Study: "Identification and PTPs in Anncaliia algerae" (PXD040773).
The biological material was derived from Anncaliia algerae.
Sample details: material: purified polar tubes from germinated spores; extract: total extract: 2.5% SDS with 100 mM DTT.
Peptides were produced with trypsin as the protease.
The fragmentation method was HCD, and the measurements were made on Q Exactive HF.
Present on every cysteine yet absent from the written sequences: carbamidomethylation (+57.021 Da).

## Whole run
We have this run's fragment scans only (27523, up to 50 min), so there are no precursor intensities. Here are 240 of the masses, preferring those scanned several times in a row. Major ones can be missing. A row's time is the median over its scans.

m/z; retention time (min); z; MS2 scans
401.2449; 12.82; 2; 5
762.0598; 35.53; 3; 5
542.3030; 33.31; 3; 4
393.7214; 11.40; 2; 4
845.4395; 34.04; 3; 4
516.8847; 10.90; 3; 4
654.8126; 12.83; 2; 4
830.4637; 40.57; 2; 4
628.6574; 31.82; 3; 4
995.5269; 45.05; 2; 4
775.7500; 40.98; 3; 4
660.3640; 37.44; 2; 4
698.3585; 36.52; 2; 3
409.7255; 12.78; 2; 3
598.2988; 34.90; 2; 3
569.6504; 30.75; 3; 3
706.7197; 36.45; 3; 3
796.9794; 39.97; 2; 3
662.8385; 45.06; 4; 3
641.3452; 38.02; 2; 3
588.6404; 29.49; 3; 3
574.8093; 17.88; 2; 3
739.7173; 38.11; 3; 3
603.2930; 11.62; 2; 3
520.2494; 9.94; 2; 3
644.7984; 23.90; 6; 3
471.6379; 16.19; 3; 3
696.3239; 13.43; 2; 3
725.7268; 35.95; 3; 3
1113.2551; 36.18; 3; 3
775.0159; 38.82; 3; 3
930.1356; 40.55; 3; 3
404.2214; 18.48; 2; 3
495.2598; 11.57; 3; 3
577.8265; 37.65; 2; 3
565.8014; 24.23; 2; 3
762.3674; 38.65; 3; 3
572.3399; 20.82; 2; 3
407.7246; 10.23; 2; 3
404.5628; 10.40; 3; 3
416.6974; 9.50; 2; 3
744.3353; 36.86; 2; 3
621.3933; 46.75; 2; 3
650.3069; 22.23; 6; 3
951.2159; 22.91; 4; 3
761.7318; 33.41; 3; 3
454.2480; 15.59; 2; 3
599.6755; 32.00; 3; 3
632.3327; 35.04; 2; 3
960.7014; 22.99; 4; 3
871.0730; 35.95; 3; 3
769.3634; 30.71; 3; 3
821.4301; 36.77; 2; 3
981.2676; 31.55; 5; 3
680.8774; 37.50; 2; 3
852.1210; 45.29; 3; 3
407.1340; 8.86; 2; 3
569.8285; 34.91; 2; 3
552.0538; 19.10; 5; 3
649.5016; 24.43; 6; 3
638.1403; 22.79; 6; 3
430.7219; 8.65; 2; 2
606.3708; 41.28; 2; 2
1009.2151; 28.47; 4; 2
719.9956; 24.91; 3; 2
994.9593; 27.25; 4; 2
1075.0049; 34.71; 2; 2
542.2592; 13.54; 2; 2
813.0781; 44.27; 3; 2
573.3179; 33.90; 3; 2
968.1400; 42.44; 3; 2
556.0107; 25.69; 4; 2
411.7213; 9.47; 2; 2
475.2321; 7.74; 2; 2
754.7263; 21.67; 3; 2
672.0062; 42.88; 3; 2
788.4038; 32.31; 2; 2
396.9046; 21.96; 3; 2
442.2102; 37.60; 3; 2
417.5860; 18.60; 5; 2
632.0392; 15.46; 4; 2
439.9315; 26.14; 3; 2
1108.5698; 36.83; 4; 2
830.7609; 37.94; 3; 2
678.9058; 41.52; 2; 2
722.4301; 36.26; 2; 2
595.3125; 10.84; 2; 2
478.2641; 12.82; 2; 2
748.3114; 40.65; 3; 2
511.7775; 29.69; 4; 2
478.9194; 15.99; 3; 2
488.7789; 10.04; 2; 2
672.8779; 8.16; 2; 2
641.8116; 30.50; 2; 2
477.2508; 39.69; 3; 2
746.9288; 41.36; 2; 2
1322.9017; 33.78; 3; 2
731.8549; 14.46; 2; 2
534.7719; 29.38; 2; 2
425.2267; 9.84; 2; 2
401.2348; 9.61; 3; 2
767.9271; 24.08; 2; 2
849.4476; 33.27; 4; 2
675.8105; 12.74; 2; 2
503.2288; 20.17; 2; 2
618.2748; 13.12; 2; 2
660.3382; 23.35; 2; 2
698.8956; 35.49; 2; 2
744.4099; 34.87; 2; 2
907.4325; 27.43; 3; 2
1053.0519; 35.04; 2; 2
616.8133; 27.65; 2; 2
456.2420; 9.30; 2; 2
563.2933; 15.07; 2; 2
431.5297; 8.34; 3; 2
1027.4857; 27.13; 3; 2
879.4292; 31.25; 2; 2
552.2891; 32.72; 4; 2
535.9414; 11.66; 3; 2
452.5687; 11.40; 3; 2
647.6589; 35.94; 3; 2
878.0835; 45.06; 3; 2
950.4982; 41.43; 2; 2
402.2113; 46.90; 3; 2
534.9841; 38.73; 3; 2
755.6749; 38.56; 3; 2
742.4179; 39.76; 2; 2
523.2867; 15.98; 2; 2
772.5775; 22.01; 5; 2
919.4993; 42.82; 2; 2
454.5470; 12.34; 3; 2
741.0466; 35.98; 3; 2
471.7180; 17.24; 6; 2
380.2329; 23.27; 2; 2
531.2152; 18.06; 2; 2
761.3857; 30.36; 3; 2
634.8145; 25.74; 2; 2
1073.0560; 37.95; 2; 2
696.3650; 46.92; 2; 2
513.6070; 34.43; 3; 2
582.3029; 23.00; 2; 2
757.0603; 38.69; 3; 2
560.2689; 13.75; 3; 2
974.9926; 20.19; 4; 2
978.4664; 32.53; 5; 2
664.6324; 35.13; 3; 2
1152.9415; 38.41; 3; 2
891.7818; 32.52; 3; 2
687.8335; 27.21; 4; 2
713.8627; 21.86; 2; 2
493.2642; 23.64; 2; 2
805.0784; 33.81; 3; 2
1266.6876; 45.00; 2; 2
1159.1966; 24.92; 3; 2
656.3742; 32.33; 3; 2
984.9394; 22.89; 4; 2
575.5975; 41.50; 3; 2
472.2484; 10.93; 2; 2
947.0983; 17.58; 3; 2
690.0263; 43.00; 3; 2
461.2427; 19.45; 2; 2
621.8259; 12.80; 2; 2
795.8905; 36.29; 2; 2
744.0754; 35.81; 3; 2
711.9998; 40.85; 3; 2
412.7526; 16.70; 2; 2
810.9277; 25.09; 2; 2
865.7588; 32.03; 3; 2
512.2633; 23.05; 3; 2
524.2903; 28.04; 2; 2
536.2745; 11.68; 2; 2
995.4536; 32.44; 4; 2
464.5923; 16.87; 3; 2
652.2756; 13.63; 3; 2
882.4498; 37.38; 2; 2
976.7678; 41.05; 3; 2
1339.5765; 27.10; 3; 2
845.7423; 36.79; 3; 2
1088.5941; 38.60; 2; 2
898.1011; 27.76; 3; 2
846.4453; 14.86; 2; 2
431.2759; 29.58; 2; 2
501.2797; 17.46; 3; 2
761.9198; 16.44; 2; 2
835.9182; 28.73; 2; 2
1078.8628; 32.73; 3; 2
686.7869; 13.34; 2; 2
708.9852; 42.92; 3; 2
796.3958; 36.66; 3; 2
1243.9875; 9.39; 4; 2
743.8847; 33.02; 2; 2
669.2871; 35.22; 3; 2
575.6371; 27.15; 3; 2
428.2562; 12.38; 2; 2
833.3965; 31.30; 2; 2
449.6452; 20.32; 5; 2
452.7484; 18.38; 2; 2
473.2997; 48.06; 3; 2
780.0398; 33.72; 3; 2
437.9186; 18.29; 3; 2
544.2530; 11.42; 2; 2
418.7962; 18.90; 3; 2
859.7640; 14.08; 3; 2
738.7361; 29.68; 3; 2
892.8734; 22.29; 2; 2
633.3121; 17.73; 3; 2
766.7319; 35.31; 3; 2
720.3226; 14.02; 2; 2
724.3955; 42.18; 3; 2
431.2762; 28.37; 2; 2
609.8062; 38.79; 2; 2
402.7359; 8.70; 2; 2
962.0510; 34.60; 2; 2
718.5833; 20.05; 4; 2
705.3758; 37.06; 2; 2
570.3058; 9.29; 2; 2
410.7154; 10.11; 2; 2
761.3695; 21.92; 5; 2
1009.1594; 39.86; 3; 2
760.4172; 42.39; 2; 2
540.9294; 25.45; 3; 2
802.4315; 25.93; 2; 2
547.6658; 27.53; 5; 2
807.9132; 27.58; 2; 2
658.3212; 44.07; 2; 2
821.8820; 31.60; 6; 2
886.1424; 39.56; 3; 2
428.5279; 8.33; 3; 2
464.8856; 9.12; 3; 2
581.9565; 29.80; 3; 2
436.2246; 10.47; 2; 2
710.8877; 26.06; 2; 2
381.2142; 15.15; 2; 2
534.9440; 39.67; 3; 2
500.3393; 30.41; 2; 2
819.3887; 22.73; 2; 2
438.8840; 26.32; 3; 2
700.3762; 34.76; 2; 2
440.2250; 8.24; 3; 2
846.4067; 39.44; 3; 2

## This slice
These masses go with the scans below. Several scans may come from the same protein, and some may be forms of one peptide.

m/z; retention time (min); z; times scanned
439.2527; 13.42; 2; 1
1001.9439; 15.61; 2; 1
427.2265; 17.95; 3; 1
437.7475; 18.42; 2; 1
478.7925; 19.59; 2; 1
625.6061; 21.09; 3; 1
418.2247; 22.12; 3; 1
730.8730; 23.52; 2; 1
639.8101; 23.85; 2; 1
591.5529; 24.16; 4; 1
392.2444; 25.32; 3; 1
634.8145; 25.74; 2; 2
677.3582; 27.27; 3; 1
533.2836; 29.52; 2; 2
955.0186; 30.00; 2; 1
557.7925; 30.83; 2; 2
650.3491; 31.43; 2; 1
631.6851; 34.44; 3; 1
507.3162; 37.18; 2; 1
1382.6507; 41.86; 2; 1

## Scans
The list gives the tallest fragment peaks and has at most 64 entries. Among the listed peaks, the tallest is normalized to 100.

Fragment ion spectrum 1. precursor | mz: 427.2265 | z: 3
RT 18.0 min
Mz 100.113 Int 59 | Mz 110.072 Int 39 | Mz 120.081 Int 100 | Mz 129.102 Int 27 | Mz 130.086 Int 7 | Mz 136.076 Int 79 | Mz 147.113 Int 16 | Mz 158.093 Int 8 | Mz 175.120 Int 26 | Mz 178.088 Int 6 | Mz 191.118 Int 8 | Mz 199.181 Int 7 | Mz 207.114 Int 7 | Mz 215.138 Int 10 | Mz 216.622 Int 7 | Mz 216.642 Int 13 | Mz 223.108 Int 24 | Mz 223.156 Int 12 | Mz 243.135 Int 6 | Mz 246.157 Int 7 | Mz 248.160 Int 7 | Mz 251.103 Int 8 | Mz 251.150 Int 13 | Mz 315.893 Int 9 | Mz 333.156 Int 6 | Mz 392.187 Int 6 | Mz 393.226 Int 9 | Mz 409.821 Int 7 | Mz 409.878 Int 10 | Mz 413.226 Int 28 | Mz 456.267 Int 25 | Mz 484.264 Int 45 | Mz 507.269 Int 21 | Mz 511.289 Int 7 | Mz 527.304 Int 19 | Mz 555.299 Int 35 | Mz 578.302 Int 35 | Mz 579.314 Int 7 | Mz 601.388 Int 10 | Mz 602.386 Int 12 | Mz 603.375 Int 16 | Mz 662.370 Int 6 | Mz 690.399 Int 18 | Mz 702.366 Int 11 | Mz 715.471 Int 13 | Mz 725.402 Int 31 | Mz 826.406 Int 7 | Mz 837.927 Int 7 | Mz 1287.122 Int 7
Peptide call: RAGQAAFANFAR [confident, 99%]
Protein: Large ribosomal subunit protein uL4 (H312_02237, A0A059F047)
Assignments: 120.08 is immonium F, 158.09 is y1-NH3, 175.12 is y1, 207.11 is b4^2, 246.16 is y2, 333.16 is internal-FAN, 393.23 is y3, 413.23 is b4, 456.27 is a5, 484.26 is b5, 507.27 is y4, 527.30 is a6, 555.30 is b6, 578.30 is y5, 702.37 is b7

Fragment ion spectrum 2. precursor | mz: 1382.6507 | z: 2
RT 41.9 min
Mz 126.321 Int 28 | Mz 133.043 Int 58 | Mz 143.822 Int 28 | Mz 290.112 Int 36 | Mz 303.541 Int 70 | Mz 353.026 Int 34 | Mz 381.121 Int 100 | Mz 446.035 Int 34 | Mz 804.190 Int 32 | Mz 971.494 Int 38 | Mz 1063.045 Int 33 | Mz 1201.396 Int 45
Peptide call: GYCLPTSITSAEDVEAVFYTDAVQK [possible, 60%]
Protein: Large ribosomal subunit protein uL4 (H312_02237, A0A059F047), if the peptide is right
Assignments: 133.04 is immonium C(cam), 381.12 is b3, 971.49 is y8

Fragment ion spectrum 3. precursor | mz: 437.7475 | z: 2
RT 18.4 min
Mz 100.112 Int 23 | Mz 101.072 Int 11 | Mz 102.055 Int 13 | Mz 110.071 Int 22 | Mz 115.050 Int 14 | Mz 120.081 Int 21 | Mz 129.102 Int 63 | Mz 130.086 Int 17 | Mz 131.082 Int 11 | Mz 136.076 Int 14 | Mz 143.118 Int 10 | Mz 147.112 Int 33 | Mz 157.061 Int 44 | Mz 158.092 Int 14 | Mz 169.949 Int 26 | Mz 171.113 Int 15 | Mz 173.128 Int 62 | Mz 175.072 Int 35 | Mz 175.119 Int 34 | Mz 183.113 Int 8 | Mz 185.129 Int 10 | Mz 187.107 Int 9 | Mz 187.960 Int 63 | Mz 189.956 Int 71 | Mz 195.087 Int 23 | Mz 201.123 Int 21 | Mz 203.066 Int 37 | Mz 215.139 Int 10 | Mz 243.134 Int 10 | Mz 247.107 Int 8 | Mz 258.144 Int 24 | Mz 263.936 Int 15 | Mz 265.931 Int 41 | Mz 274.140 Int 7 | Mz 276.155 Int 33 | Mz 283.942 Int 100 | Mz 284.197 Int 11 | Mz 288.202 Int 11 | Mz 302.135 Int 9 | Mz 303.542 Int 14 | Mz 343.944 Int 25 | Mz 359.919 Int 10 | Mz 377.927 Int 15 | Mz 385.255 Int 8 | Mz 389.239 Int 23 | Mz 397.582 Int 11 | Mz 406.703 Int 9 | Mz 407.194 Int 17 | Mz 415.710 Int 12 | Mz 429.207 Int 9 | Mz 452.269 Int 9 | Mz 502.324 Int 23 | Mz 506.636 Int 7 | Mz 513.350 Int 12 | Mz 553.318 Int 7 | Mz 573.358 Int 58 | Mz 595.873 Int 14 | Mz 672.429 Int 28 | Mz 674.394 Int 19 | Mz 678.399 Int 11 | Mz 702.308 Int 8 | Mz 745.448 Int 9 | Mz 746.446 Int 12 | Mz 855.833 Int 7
Peptide call: SDVALLEK [probable, 95%]
Protein: T-complex protein 1, delta subunit (H312_00312, A0A059F5L4)
Assignments: 102.06 is immonium E, 129.10 is y1-H2O, 130.09 is y1-NH3, 147.11 is y1, 175.07 is a2, 203.07 is b2, 258.14 is y2-H2O, 274.14 is a3, 276.16 is y2, 284.20 is internal-VAL, 302.14 is b3, 389.24 is y3, 502.32 is y4, 573.36 is y5, 672.43 is y6

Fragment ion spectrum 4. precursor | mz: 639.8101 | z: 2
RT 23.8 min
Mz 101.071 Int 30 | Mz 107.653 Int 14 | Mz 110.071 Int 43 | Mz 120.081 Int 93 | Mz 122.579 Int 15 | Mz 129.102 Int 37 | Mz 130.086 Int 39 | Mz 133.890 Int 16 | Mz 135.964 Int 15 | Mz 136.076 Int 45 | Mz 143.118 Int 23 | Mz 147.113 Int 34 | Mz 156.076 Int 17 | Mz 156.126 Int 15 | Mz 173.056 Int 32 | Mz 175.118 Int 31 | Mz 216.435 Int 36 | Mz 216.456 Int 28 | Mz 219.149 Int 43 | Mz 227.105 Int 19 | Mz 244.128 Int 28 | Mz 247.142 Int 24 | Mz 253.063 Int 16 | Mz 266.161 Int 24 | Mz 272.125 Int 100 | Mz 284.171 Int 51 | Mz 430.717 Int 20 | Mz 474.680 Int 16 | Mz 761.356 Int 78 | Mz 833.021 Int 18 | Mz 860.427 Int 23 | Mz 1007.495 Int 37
Peptide call: DGVFVFNSEHK [confident, 99%]
Protein: T-complex protein 1, delta subunit (H312_00312, A0A059F5L4)
Assignments: 110.07 is immonium H, 120.08 is immonium F, 129.10 is y1-H2O, 130.09 is y1-NH3, 147.11 is y1, 173.06 is b2, 219.15 is internal-VF-CO, 244.13 is a3, 247.14 is internal-VF, 266.16 is y2-H2O, 272.13 is b3, 284.17 is y2, 430.72 is y7^2, 761.36 is y6, 860.43 is y7, 1007.50 is y8

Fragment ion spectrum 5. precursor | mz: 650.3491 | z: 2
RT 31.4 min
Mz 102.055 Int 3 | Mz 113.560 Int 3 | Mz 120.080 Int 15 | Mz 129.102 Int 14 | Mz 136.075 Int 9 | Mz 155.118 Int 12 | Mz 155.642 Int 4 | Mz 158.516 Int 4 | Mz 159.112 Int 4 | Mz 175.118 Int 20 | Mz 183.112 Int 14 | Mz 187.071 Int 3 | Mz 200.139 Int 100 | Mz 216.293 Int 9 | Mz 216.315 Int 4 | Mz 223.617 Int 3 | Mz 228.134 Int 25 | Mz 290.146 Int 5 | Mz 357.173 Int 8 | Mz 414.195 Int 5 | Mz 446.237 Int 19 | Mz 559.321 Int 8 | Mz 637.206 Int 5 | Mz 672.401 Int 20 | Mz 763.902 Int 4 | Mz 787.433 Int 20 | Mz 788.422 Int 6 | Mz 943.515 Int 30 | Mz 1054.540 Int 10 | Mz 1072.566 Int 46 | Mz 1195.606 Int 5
Peptide call: NIEGVDLIGVDR [confident, 99%]
Protein: Large ribosomal subunit protein uL4 (H312_02237, A0A059F047)
Assignments: 102.06 is immonium E, 175.12 is y1, 187.07 is internal-EG, 200.14 is a2, 228.13 is b2, 290.15 is y2, 357.17 is b3, 414.20 is b4, 446.24 is y4, 559.32 is y5, 672.40 is y6, 787.43 is y7, 943.52 is y9, 1054.54 is y10-H2O, 1072.57 is y10

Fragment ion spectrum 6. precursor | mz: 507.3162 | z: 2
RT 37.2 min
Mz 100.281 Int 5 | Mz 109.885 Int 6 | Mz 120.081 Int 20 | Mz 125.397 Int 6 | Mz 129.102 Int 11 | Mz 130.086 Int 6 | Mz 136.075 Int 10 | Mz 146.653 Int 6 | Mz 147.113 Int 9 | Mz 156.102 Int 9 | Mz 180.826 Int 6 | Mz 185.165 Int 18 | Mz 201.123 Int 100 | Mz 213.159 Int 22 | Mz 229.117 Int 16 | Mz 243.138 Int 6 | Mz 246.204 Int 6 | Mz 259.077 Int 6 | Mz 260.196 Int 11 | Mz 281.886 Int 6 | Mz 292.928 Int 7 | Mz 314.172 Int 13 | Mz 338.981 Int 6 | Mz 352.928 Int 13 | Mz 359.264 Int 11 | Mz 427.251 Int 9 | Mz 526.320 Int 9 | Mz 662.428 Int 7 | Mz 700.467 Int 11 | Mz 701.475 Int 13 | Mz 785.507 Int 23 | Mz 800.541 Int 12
Peptide call: DIAELIVIK [probable, 95%]
Protein: Large ribosomal subunit protein uL10-like insertion domain-containing protein (H312_01363, A0A059F278)
Assignments: 129.10 is y1-H2O, 130.09 is y1-NH3, 147.11 is y1, 185.17 is internal-IV-CO, 201.12 is a2, 213.16 is internal-IV, 229.12 is b2, 260.20 is y2, 314.17 is internal-IAE, 359.26 is y3, 427.25 is internal-IAEL, 785.51 is y7

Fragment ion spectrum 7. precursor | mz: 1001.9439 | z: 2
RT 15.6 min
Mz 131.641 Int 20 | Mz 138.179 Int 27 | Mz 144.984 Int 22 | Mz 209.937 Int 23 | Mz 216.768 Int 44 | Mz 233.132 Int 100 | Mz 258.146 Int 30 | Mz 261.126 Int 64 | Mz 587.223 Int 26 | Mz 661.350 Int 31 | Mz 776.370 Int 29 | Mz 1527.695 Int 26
Peptide call: M(+15.99)ISQVNCYNTDGQTVEK [probable, 90%]
Protein: Large ribosomal subunit protein uL4 (H312_02237, A0A059F047)
Assignments: 233.13 is a2, 258.15 is y2-H2O, 261.13 is b2, 661.35 is y6, 776.37 is y7, 1527.70 is y13

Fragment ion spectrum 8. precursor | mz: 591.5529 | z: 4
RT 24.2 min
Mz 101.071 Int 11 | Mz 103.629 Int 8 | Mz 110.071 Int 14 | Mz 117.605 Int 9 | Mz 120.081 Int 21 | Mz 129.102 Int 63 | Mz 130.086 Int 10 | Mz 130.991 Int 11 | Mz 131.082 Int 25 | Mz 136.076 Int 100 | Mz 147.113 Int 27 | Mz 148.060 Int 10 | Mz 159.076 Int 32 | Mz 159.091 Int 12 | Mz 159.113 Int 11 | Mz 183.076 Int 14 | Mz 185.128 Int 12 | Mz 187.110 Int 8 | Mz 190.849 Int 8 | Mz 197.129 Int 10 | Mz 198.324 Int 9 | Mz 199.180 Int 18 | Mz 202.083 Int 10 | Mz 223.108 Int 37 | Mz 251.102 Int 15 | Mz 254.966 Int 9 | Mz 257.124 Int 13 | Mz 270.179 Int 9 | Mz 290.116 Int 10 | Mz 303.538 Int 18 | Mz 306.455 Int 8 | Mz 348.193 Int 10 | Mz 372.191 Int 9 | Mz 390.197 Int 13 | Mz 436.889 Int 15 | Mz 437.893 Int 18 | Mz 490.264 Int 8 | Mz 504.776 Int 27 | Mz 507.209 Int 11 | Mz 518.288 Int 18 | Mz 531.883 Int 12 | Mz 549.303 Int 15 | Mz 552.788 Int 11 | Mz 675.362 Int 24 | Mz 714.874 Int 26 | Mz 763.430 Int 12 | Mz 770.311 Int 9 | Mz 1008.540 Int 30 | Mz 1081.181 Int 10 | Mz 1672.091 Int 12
Peptide call: TGSYAQDDYIIKPHVTALGADK [probable, 90%]
Protein: Large ribosomal subunit protein uL10-like insertion domain-containing protein (H312_01363, A0A059F278)
Assignments: 101.07 is immonium Q, 110.07 is immonium H, 129.10 is y1-H2O, 130.09 is y1-NH3, 131.08 is a2, 136.08 is immonium Y, 147.11 is y1, 159.08 is b2, 372.19 is y4-H2O, 390.20 is y4, 504.78 is y10^2, 507.21 is internal-DDYI, 675.36 is y7, 763.43 is y14^2, 1008.54 is y10

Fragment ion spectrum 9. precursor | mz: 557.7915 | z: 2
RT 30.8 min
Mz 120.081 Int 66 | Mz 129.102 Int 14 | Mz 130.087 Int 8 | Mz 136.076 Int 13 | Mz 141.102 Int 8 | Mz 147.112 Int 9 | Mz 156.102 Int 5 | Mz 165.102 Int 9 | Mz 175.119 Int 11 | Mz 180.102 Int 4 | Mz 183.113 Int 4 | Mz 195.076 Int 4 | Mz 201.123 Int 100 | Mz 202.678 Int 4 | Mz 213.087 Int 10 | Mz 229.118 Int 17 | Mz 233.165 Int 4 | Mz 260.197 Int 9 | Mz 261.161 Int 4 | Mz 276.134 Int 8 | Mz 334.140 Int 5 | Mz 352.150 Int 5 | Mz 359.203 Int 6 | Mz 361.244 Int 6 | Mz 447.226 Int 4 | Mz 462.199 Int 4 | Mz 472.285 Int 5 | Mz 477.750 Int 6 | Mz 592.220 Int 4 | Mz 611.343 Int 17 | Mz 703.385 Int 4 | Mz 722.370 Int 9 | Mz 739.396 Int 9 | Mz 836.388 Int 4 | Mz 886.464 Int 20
Peptide call: DIFQSYTLK [probable, 95%]
Protein: CTP synthase (H312_00760, A0A059F4F8)
Assignments: 120.08 is immonium F, 129.10 is y1-H2O, 130.09 is y1-NH3, 136.08 is immonium Y, 147.11 is y1, 201.12 is a2, 229.12 is b2, 233.17 is internal-IF-CO, 260.20 is y2, 261.16 is internal-IF, 276.13 is internal-FQ, 334.14 is internal-SYT-H2O, 352.15 is internal-SYT, 361.24 is y3, 611.34 is y5, 722.37 is y6-NH3, 739.40 is y6, 886.46 is y7

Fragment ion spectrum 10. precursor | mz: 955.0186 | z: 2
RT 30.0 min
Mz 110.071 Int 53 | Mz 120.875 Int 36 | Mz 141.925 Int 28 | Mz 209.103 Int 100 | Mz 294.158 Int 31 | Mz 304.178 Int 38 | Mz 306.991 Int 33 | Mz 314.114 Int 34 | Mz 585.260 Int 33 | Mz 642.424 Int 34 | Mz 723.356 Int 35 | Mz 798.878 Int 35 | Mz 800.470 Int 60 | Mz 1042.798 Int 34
Peptide call: HAIAM(+15.99)GIAASAVPSLLQSR [possible, 60%]
Protein: Large ribosomal subunit protein uL4 (H312_02237, A0A059F047), if the peptide is right
Assignments: 110.07 is immonium H, 209.10 is b2, 304.18 is b3-H2O, 800.47 is y7

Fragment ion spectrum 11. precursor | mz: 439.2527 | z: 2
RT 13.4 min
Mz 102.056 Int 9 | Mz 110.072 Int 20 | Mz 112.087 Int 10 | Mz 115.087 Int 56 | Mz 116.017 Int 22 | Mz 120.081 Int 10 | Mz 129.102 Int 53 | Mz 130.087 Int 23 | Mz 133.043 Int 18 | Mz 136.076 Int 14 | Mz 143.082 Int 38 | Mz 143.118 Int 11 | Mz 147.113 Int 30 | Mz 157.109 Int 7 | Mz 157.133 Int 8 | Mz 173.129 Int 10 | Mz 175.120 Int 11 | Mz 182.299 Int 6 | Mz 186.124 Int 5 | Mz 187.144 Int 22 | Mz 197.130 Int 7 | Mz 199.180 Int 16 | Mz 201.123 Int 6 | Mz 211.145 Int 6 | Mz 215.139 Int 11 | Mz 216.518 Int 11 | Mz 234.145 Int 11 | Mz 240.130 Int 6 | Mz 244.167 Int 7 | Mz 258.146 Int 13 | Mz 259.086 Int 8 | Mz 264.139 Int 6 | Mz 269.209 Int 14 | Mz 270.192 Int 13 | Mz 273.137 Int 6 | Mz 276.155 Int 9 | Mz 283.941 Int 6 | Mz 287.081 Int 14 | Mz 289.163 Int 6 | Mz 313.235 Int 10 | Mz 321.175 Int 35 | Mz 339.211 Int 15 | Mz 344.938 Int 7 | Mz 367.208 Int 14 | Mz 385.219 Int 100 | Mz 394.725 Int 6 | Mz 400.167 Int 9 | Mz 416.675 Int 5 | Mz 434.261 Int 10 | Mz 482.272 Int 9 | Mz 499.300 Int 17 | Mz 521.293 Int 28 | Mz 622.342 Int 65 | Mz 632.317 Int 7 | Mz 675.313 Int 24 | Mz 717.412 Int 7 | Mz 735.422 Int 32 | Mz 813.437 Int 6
Peptide call: AALTSLSSK [confident, 99%]
Protein: T-complex protein 1, delta subunit (H312_00312, A0A059F5L4)
Assignments: 115.09 is a2, 129.10 is y1-H2O, 130.09 is y1-NH3, 143.08 is b2, 147.11 is y1, 234.15 is y2, 321.18 is y3, 394.73 is y8-H2O^2, 434.26 is y4, 521.29 is y5, 622.34 is y6, 717.41 is y7-H2O, 735.42 is y7

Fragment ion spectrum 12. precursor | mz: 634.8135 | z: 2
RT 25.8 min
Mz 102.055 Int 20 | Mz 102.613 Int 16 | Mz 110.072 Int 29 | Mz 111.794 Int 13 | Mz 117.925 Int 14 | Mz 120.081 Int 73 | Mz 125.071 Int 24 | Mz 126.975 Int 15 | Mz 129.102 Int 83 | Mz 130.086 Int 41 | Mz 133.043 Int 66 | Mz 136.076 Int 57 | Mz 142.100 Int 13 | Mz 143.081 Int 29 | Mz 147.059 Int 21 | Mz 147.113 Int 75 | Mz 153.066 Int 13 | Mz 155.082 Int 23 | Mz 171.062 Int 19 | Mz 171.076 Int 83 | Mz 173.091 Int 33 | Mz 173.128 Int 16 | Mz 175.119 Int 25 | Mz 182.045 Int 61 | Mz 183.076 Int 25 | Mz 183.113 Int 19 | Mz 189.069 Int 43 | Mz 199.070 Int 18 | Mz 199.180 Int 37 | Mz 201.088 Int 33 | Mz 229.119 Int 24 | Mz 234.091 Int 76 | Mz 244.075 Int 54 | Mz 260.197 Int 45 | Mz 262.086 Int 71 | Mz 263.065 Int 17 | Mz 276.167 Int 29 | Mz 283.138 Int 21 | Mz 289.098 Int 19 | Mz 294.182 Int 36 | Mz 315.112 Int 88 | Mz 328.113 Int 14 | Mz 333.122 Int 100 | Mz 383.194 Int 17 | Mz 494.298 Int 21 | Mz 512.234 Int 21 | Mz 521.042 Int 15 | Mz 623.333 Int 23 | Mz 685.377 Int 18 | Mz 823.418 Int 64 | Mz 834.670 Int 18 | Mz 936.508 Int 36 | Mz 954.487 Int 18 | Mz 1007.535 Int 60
Peptide call: CTALAEESIFK [confident, 99%]
Protein: T-complex protein 1, delta subunit (H312_00312, A0A059F5L4)
Assignments: 102.06 is immonium E, 120.08 is immonium F, 129.10 is y1-H2O, 130.09 is y1-NH3, 133.04 is a1, 147.11 is y1, 155.08 is internal-TA-H2O, 173.09 is internal-TA, 183.08 is internal-AE-H2O, 201.09 is internal-AE, 234.09 is a2, 244.08 is b2-H2O, 262.09 is b2, 294.18 is y2, 315.11 is b3-H2O, 333.12 is b3, 494.30 is y4, 623.33 is y5, 823.42 is y7, 936.51 is y8, 1007.54 is y9

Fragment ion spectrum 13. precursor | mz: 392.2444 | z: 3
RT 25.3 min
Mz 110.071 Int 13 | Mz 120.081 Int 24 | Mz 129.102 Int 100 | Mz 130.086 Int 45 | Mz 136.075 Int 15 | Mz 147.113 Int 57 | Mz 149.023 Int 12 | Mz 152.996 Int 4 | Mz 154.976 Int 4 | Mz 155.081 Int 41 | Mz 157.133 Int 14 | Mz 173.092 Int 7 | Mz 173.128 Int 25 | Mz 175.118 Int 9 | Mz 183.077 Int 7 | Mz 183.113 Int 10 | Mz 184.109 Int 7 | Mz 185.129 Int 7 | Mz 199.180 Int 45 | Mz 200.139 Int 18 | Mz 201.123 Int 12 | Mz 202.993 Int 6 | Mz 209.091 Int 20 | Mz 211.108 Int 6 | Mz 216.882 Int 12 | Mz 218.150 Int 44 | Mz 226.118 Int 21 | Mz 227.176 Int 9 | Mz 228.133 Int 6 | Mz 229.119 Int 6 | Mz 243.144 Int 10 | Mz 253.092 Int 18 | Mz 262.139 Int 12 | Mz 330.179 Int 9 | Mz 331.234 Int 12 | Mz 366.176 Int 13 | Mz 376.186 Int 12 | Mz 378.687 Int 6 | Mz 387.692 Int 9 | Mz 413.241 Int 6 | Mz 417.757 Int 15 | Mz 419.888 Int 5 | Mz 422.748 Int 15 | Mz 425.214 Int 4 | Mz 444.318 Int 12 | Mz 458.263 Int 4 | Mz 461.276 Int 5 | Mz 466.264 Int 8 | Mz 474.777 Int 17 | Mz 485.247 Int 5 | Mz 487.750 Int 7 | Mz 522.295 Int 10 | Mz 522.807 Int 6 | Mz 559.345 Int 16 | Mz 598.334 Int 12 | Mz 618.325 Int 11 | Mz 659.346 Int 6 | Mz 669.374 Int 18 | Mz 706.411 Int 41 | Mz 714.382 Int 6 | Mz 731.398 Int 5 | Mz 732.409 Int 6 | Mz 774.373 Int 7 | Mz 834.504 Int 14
Peptide call: ILNKFDLIAK [confident, 99%]
Protein: Large ribosomal subunit protein uL4 (H312_02237, A0A059F047)
Assignments: 120.08 is immonium F, 129.10 is y1-H2O, 130.09 is y1-NH3, 147.11 is y1, 157.13 is internal-IA-CO, 185.13 is internal-IA, 199.18 is a2, 200.14 is y2-H2O, 201.12 is y2-NH3, 218.15 is y2, 227.18 is b2, 228.13 is internal-LN, 229.12 is internal-DL, 243.14 is internal-NK, 331.23 is y3, 376.19 is internal-FDL, 413.24 is internal-DLIA, 417.76 is y7^2, 422.75 is b7^2, 444.32 is y4, 466.26 is y8-NH3^2, 474.78 is y8^2, 522.81 is y9-NH3^2, 559.35 is y5, 706.41 is y6, 714.38 is b6-NH3, 731.40 is b6, 834.50 is y7

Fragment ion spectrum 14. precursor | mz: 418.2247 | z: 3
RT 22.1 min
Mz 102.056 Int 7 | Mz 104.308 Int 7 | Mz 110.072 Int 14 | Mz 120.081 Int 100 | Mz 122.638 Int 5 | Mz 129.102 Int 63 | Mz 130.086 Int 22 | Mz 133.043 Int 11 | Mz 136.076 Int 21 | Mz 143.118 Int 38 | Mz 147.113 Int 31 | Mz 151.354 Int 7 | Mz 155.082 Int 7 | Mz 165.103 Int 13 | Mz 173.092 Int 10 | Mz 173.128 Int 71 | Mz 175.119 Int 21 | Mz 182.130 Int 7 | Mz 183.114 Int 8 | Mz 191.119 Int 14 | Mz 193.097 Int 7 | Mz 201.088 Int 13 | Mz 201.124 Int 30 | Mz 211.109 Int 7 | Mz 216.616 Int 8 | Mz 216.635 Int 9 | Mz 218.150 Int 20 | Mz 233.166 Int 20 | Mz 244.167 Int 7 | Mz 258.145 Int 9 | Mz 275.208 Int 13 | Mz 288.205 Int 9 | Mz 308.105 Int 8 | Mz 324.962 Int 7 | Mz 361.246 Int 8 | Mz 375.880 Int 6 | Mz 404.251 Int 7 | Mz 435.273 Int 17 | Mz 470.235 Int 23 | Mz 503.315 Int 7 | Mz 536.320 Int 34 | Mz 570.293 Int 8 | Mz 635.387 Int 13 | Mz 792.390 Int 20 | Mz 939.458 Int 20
Peptide call: ISLFCEVEKK [confident, 99%]
Protein: CTP synthase (H312_00760, A0A059F4F8)
Assignments: 102.06 is immonium E, 120.08 is immonium F, 129.10 is y1-H2O, 130.09 is y1-NH3, 133.04 is immonium C(cam), 147.11 is y1, 173.13 is a2, 183.11 is b2-H2O, 201.12 is b2, 258.15 is internal-EK, 275.21 is y2, 308.11 is internal-FC, 404.25 is y3, 470.24 is y7^2, 503.32 is y4, 570.29 is y9^2, 792.39 is y6, 939.46 is y7

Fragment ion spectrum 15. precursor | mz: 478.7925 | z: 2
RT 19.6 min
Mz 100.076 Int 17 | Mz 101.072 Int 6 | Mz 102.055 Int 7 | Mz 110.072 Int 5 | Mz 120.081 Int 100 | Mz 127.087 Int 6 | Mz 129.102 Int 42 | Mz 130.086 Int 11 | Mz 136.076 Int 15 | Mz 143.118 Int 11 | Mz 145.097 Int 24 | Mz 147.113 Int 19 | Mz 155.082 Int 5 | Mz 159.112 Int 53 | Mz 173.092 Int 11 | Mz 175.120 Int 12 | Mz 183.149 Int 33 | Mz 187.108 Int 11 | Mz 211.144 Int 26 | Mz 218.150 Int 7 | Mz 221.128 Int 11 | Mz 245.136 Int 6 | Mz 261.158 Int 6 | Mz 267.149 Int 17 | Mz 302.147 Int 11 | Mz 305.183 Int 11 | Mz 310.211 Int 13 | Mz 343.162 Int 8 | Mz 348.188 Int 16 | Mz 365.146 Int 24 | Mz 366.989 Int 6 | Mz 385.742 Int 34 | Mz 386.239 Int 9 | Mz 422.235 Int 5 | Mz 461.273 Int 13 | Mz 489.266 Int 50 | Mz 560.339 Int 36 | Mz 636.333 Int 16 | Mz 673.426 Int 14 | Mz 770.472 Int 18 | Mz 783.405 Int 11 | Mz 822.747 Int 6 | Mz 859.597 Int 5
Peptide call: SVPLVISNK [confident, 99%]
Protein: Large ribosomal subunit protein uL4 (H312_02237, A0A059F047)
Assignments: 129.10 is y1-H2O, 130.09 is y1-NH3, 147.11 is y1, 159.11 is a2, 187.11 is b2, 261.16 is y2, 310.21 is internal-VPL, 348.19 is y3, 385.74 is y7^2, 461.27 is y4, 560.34 is y5, 673.43 is y6, 770.47 is y7

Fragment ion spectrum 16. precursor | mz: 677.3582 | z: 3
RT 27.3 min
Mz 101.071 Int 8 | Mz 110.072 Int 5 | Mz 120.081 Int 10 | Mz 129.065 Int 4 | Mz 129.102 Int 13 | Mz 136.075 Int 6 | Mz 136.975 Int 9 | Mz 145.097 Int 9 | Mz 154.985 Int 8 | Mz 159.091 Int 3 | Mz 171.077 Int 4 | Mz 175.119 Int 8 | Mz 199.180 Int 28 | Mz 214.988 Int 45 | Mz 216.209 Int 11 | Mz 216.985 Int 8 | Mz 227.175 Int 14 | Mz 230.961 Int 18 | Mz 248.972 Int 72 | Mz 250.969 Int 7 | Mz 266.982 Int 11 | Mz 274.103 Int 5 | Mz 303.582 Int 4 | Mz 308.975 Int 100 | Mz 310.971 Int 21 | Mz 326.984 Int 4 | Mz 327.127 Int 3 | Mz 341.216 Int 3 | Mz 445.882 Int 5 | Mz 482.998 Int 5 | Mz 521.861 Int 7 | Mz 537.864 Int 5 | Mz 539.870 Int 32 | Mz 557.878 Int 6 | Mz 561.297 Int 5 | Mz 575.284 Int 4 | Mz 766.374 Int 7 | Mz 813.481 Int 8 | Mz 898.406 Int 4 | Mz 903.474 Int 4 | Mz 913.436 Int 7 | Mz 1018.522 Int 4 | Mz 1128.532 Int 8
Peptide call: IIINNAELMDQTIKEER [probable, 90%]
Protein: T-complex protein 1, delta subunit (H312_00312, A0A059F5L4)
Assignments: 101.07 is immonium Q, 175.12 is y1, 199.18 is a2, 227.18 is b2, 561.30 is y4, 575.28 is y9^2, 903.47 is y7, 1018.52 is y8

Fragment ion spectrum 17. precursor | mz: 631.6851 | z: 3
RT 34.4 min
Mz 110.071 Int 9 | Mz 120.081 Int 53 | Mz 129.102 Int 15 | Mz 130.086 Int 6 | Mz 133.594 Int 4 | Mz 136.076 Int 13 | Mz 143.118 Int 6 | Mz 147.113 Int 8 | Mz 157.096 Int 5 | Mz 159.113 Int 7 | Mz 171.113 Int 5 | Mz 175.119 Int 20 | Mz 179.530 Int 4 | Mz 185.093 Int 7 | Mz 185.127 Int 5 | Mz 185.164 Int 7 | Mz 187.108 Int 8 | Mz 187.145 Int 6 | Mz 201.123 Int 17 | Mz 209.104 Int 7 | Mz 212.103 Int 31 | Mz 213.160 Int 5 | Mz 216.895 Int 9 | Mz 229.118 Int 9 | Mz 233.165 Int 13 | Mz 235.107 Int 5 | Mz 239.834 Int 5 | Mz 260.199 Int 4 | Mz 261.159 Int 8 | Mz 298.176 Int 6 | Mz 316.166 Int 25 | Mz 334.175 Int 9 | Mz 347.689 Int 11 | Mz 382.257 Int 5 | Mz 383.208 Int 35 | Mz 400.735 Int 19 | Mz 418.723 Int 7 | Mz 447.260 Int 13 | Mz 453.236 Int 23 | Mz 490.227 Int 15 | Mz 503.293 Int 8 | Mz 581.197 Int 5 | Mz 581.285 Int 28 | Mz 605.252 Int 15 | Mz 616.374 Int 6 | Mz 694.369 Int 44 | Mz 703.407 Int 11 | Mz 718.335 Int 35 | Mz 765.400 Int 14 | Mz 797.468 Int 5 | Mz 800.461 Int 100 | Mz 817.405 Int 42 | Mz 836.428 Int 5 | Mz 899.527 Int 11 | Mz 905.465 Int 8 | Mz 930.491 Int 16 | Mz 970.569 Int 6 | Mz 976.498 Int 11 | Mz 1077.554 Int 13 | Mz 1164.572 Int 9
Peptide call: HAIAMGIAASAVPSLLQSR [confident, 99%]
Protein: Large ribosomal subunit protein uL4 (H312_02237, A0A059F047)
Assignments: 110.07 is immonium H, 143.12 is internal-GI-CO, 157.10 is internal-PS-CO, 171.11 is internal-GI, 175.12 is y1, 185.09 is internal-PS, 185.13 is internal-AI, 201.12 is internal-SL, 209.10 is b2, 298.18 is internal-PSL, 316.17 is internal-IAM, 347.69 is b7^2, 383.21 is b8^2, 400.74 is y7^2, 418.72 is b9^2, 453.24 is b10-H2O^2, 503.29 is y4, 581.29 is b6, 616.37 is y5, 694.37 is b7, 703.41 is y6, 765.40 is b8, 800.46 is y7, 836.43 is b9, 899.53 is y8, 905.47 is b10-H2O, 970.57 is y9, 976.50 is b11-H2O
Probable co-eluting peptide: VSFLVLDEADR/2 at m/z 632.33, with 187.11 is b2, 334.18 is b3, 447.26 is b4, 490.23 is y4, 605.25 is y5, 718.34 is y6, 817.41 is y7, 930.49 is y8, 1077.55 is y9

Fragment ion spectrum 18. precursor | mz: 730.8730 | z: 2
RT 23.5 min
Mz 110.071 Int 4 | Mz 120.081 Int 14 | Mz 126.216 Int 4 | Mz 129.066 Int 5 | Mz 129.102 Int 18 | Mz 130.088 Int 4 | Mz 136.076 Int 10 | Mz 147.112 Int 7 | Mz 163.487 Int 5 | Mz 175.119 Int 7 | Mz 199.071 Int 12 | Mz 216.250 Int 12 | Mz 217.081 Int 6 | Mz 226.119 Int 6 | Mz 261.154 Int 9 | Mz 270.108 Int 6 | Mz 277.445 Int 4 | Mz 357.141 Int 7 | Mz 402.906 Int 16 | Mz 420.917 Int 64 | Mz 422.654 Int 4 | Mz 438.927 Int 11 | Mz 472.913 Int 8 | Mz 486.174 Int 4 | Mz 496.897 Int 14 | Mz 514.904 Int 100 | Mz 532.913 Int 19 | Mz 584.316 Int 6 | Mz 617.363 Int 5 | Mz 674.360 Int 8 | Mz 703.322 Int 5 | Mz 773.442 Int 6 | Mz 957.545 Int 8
Peptide call: ESASELAVHYLNK [confident, 99%]
Protein: T-complex protein 1, delta subunit (H312_00312, A0A059F5L4)
Assignments: 110.07 is immonium H, 129.10 is y1-H2O, 130.09 is y1-NH3, 136.08 is immonium Y, 147.11 is y1, 199.07 is b2-H2O, 217.08 is b2, 261.15 is y2, 270.11 is b3-H2O, 357.14 is b4-H2O, 674.36 is y5, 957.55 is y8

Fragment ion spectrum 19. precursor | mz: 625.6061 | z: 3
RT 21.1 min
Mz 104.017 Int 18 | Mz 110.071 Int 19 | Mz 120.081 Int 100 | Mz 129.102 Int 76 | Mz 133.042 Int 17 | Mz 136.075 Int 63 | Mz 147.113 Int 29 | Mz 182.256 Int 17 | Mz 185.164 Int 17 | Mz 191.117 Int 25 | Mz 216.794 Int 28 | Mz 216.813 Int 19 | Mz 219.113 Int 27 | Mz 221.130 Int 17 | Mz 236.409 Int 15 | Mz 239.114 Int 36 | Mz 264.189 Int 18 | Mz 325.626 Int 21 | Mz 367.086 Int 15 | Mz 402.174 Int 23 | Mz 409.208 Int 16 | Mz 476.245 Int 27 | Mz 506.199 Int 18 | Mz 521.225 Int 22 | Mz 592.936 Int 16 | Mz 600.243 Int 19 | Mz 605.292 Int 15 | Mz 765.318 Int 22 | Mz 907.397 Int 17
Peptide call: THYSEPFTFCESQNK [probable, 90%]
Protein: Uncharacterized protein (H312_02244, A0A059EZP6)
Assignments: 110.07 is immonium H, 120.08 is immonium F, 129.10 is y1-H2O, 133.04 is immonium C(cam), 136.08 is immonium Y, 147.11 is y1, 239.11 is b2, 402.17 is b3, 476.25 is y4, 600.24 is b5-H2O, 605.29 is y5, 765.32 is y6

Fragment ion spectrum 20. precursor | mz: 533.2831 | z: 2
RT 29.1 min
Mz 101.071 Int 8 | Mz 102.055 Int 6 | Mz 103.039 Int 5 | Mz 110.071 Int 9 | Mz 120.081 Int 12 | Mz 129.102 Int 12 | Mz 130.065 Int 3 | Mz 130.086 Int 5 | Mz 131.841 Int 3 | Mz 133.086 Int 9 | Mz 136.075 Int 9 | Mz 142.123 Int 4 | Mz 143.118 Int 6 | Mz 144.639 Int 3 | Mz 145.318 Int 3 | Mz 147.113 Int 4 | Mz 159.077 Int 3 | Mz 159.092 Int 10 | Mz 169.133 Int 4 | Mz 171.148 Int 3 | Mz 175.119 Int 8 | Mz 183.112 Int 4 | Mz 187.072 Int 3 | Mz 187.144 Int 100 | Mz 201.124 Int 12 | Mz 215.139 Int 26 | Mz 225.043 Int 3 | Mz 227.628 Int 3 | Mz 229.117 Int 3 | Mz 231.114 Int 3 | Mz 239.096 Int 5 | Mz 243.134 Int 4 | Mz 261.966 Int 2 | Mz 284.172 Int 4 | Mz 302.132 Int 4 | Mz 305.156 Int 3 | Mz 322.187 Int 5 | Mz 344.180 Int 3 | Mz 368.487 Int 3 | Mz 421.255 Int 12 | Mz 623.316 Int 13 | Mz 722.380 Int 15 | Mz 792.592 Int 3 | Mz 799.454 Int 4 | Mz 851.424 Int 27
Peptide call: TLEVSDVFR [confident, 99%]
Protein: Large ribosomal subunit protein uL4 (H312_02237, A0A059F047)
Assignments: 102.06 is immonium E, 120.08 is immonium F, 175.12 is y1, 187.14 is a2, 201.12 is internal-EV-CO, 215.14 is b2, 229.12 is internal-EV, 243.13 is internal-LE, 322.19 is y2, 344.18 is b3, 421.26 is y3, 623.32 is y5, 722.38 is y6, 851.42 is y7

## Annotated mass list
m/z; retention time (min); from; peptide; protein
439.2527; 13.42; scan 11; AALTSLSSK; T-complex protein 1, delta subunit (A0A059F5L4)
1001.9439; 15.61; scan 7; M(+15.99)ISQVNCYNTDGQTVEK; Large ribosomal subunit protein uL4 (A0A059F047)
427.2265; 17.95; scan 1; RAGQAAFANFAR; Large ribosomal subunit protein uL4 (A0A059F047)
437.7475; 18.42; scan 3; SDVALLEK; T-complex protein 1, delta subunit (A0A059F5L4)
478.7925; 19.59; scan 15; SVPLVISNK; Large ribosomal subunit protein uL4 (A0A059F047)
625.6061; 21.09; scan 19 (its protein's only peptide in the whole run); THYSEPFTFCESQNK; Uncharacterized protein (A0A059EZP6) (rests on one peptide)
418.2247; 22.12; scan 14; ISLFCEVEKK; CTP synthase (A0A059F4F8)
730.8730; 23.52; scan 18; ESASELAVHYLNK; T-complex protein 1, delta subunit (A0A059F5L4)
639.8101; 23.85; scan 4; DGVFVFNSEHK; T-complex protein 1, delta subunit (A0A059F5L4)
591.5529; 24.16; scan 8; TGSYAQDDYIIKPHVTALGADK; Large ribosomal subunit protein uL10-like insertion domain-containing protein (A0A059F278)
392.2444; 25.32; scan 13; ILNKFDLIAK; Large ribosomal subunit protein uL4 (A0A059F047)
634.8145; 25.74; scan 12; CTALAEESIFK; T-complex protein 1, delta subunit (A0A059F5L4)
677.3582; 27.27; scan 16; IIINNAELMDQTIKEER; T-complex protein 1, delta subunit (A0A059F5L4)
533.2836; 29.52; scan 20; TLEVSDVFR; Large ribosomal subunit protein uL4 (A0A059F047)
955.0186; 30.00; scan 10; HAIAM(+15.99)GIAASAVPSLLQSR (uncertain); Large ribosomal subunit protein uL4 (A0A059F047), if the peptide is right
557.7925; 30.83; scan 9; DIFQSYTLK; CTP synthase (A0A059F4F8)
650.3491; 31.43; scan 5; NIEGVDLIGVDR; Large ribosomal subunit protein uL4 (A0A059F047)
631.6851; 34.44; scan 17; HAIAMGIAASAVPSLLQSR; Large ribosomal subunit protein uL4 (A0A059F047)
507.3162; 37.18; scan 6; DIAELIVIK; Large ribosomal subunit protein uL10-like insertion domain-containing protein (A0A059F278)
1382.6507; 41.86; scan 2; GYCLPTSITSAEDVEAVFYTDAVQK (uncertain); Large ribosomal subunit protein uL4 (A0A059F047), if the peptide is right

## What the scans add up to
- Scans 1, 5, 7, 13, 15, 17 and 20: 7 peptides of Large ribosomal subunit protein uL4 (H312_02237, A0A059F047). These scans cover residues 1-26, 83-94, 119-137, 146-154, 220-231 and 298-307 of its 326 residues. Scans 2 and 10 may belong here too.
- Scans 3, 4, 11, 12, 16 and 18: 6 peptides of T-complex protein 1, delta subunit (H312_00312, A0A059F5L4). These scans cover residues 120-130, 200-208, 291-307, 334-346, 358-365 and 392-402 of its 548 residues.
- Scans 6 and 8: 2 peptides of Large ribosomal subunit protein uL10-like insertion domain-containing protein (H312_01363, A0A059F278). These scans cover residues 53-61 and 117-138 of its 261 residues.
- Scans 9 and 14: 2 peptides of CTP synthase (H312_00760, A0A059F4F8). These scans cover residues 240-258 of its 584 residues.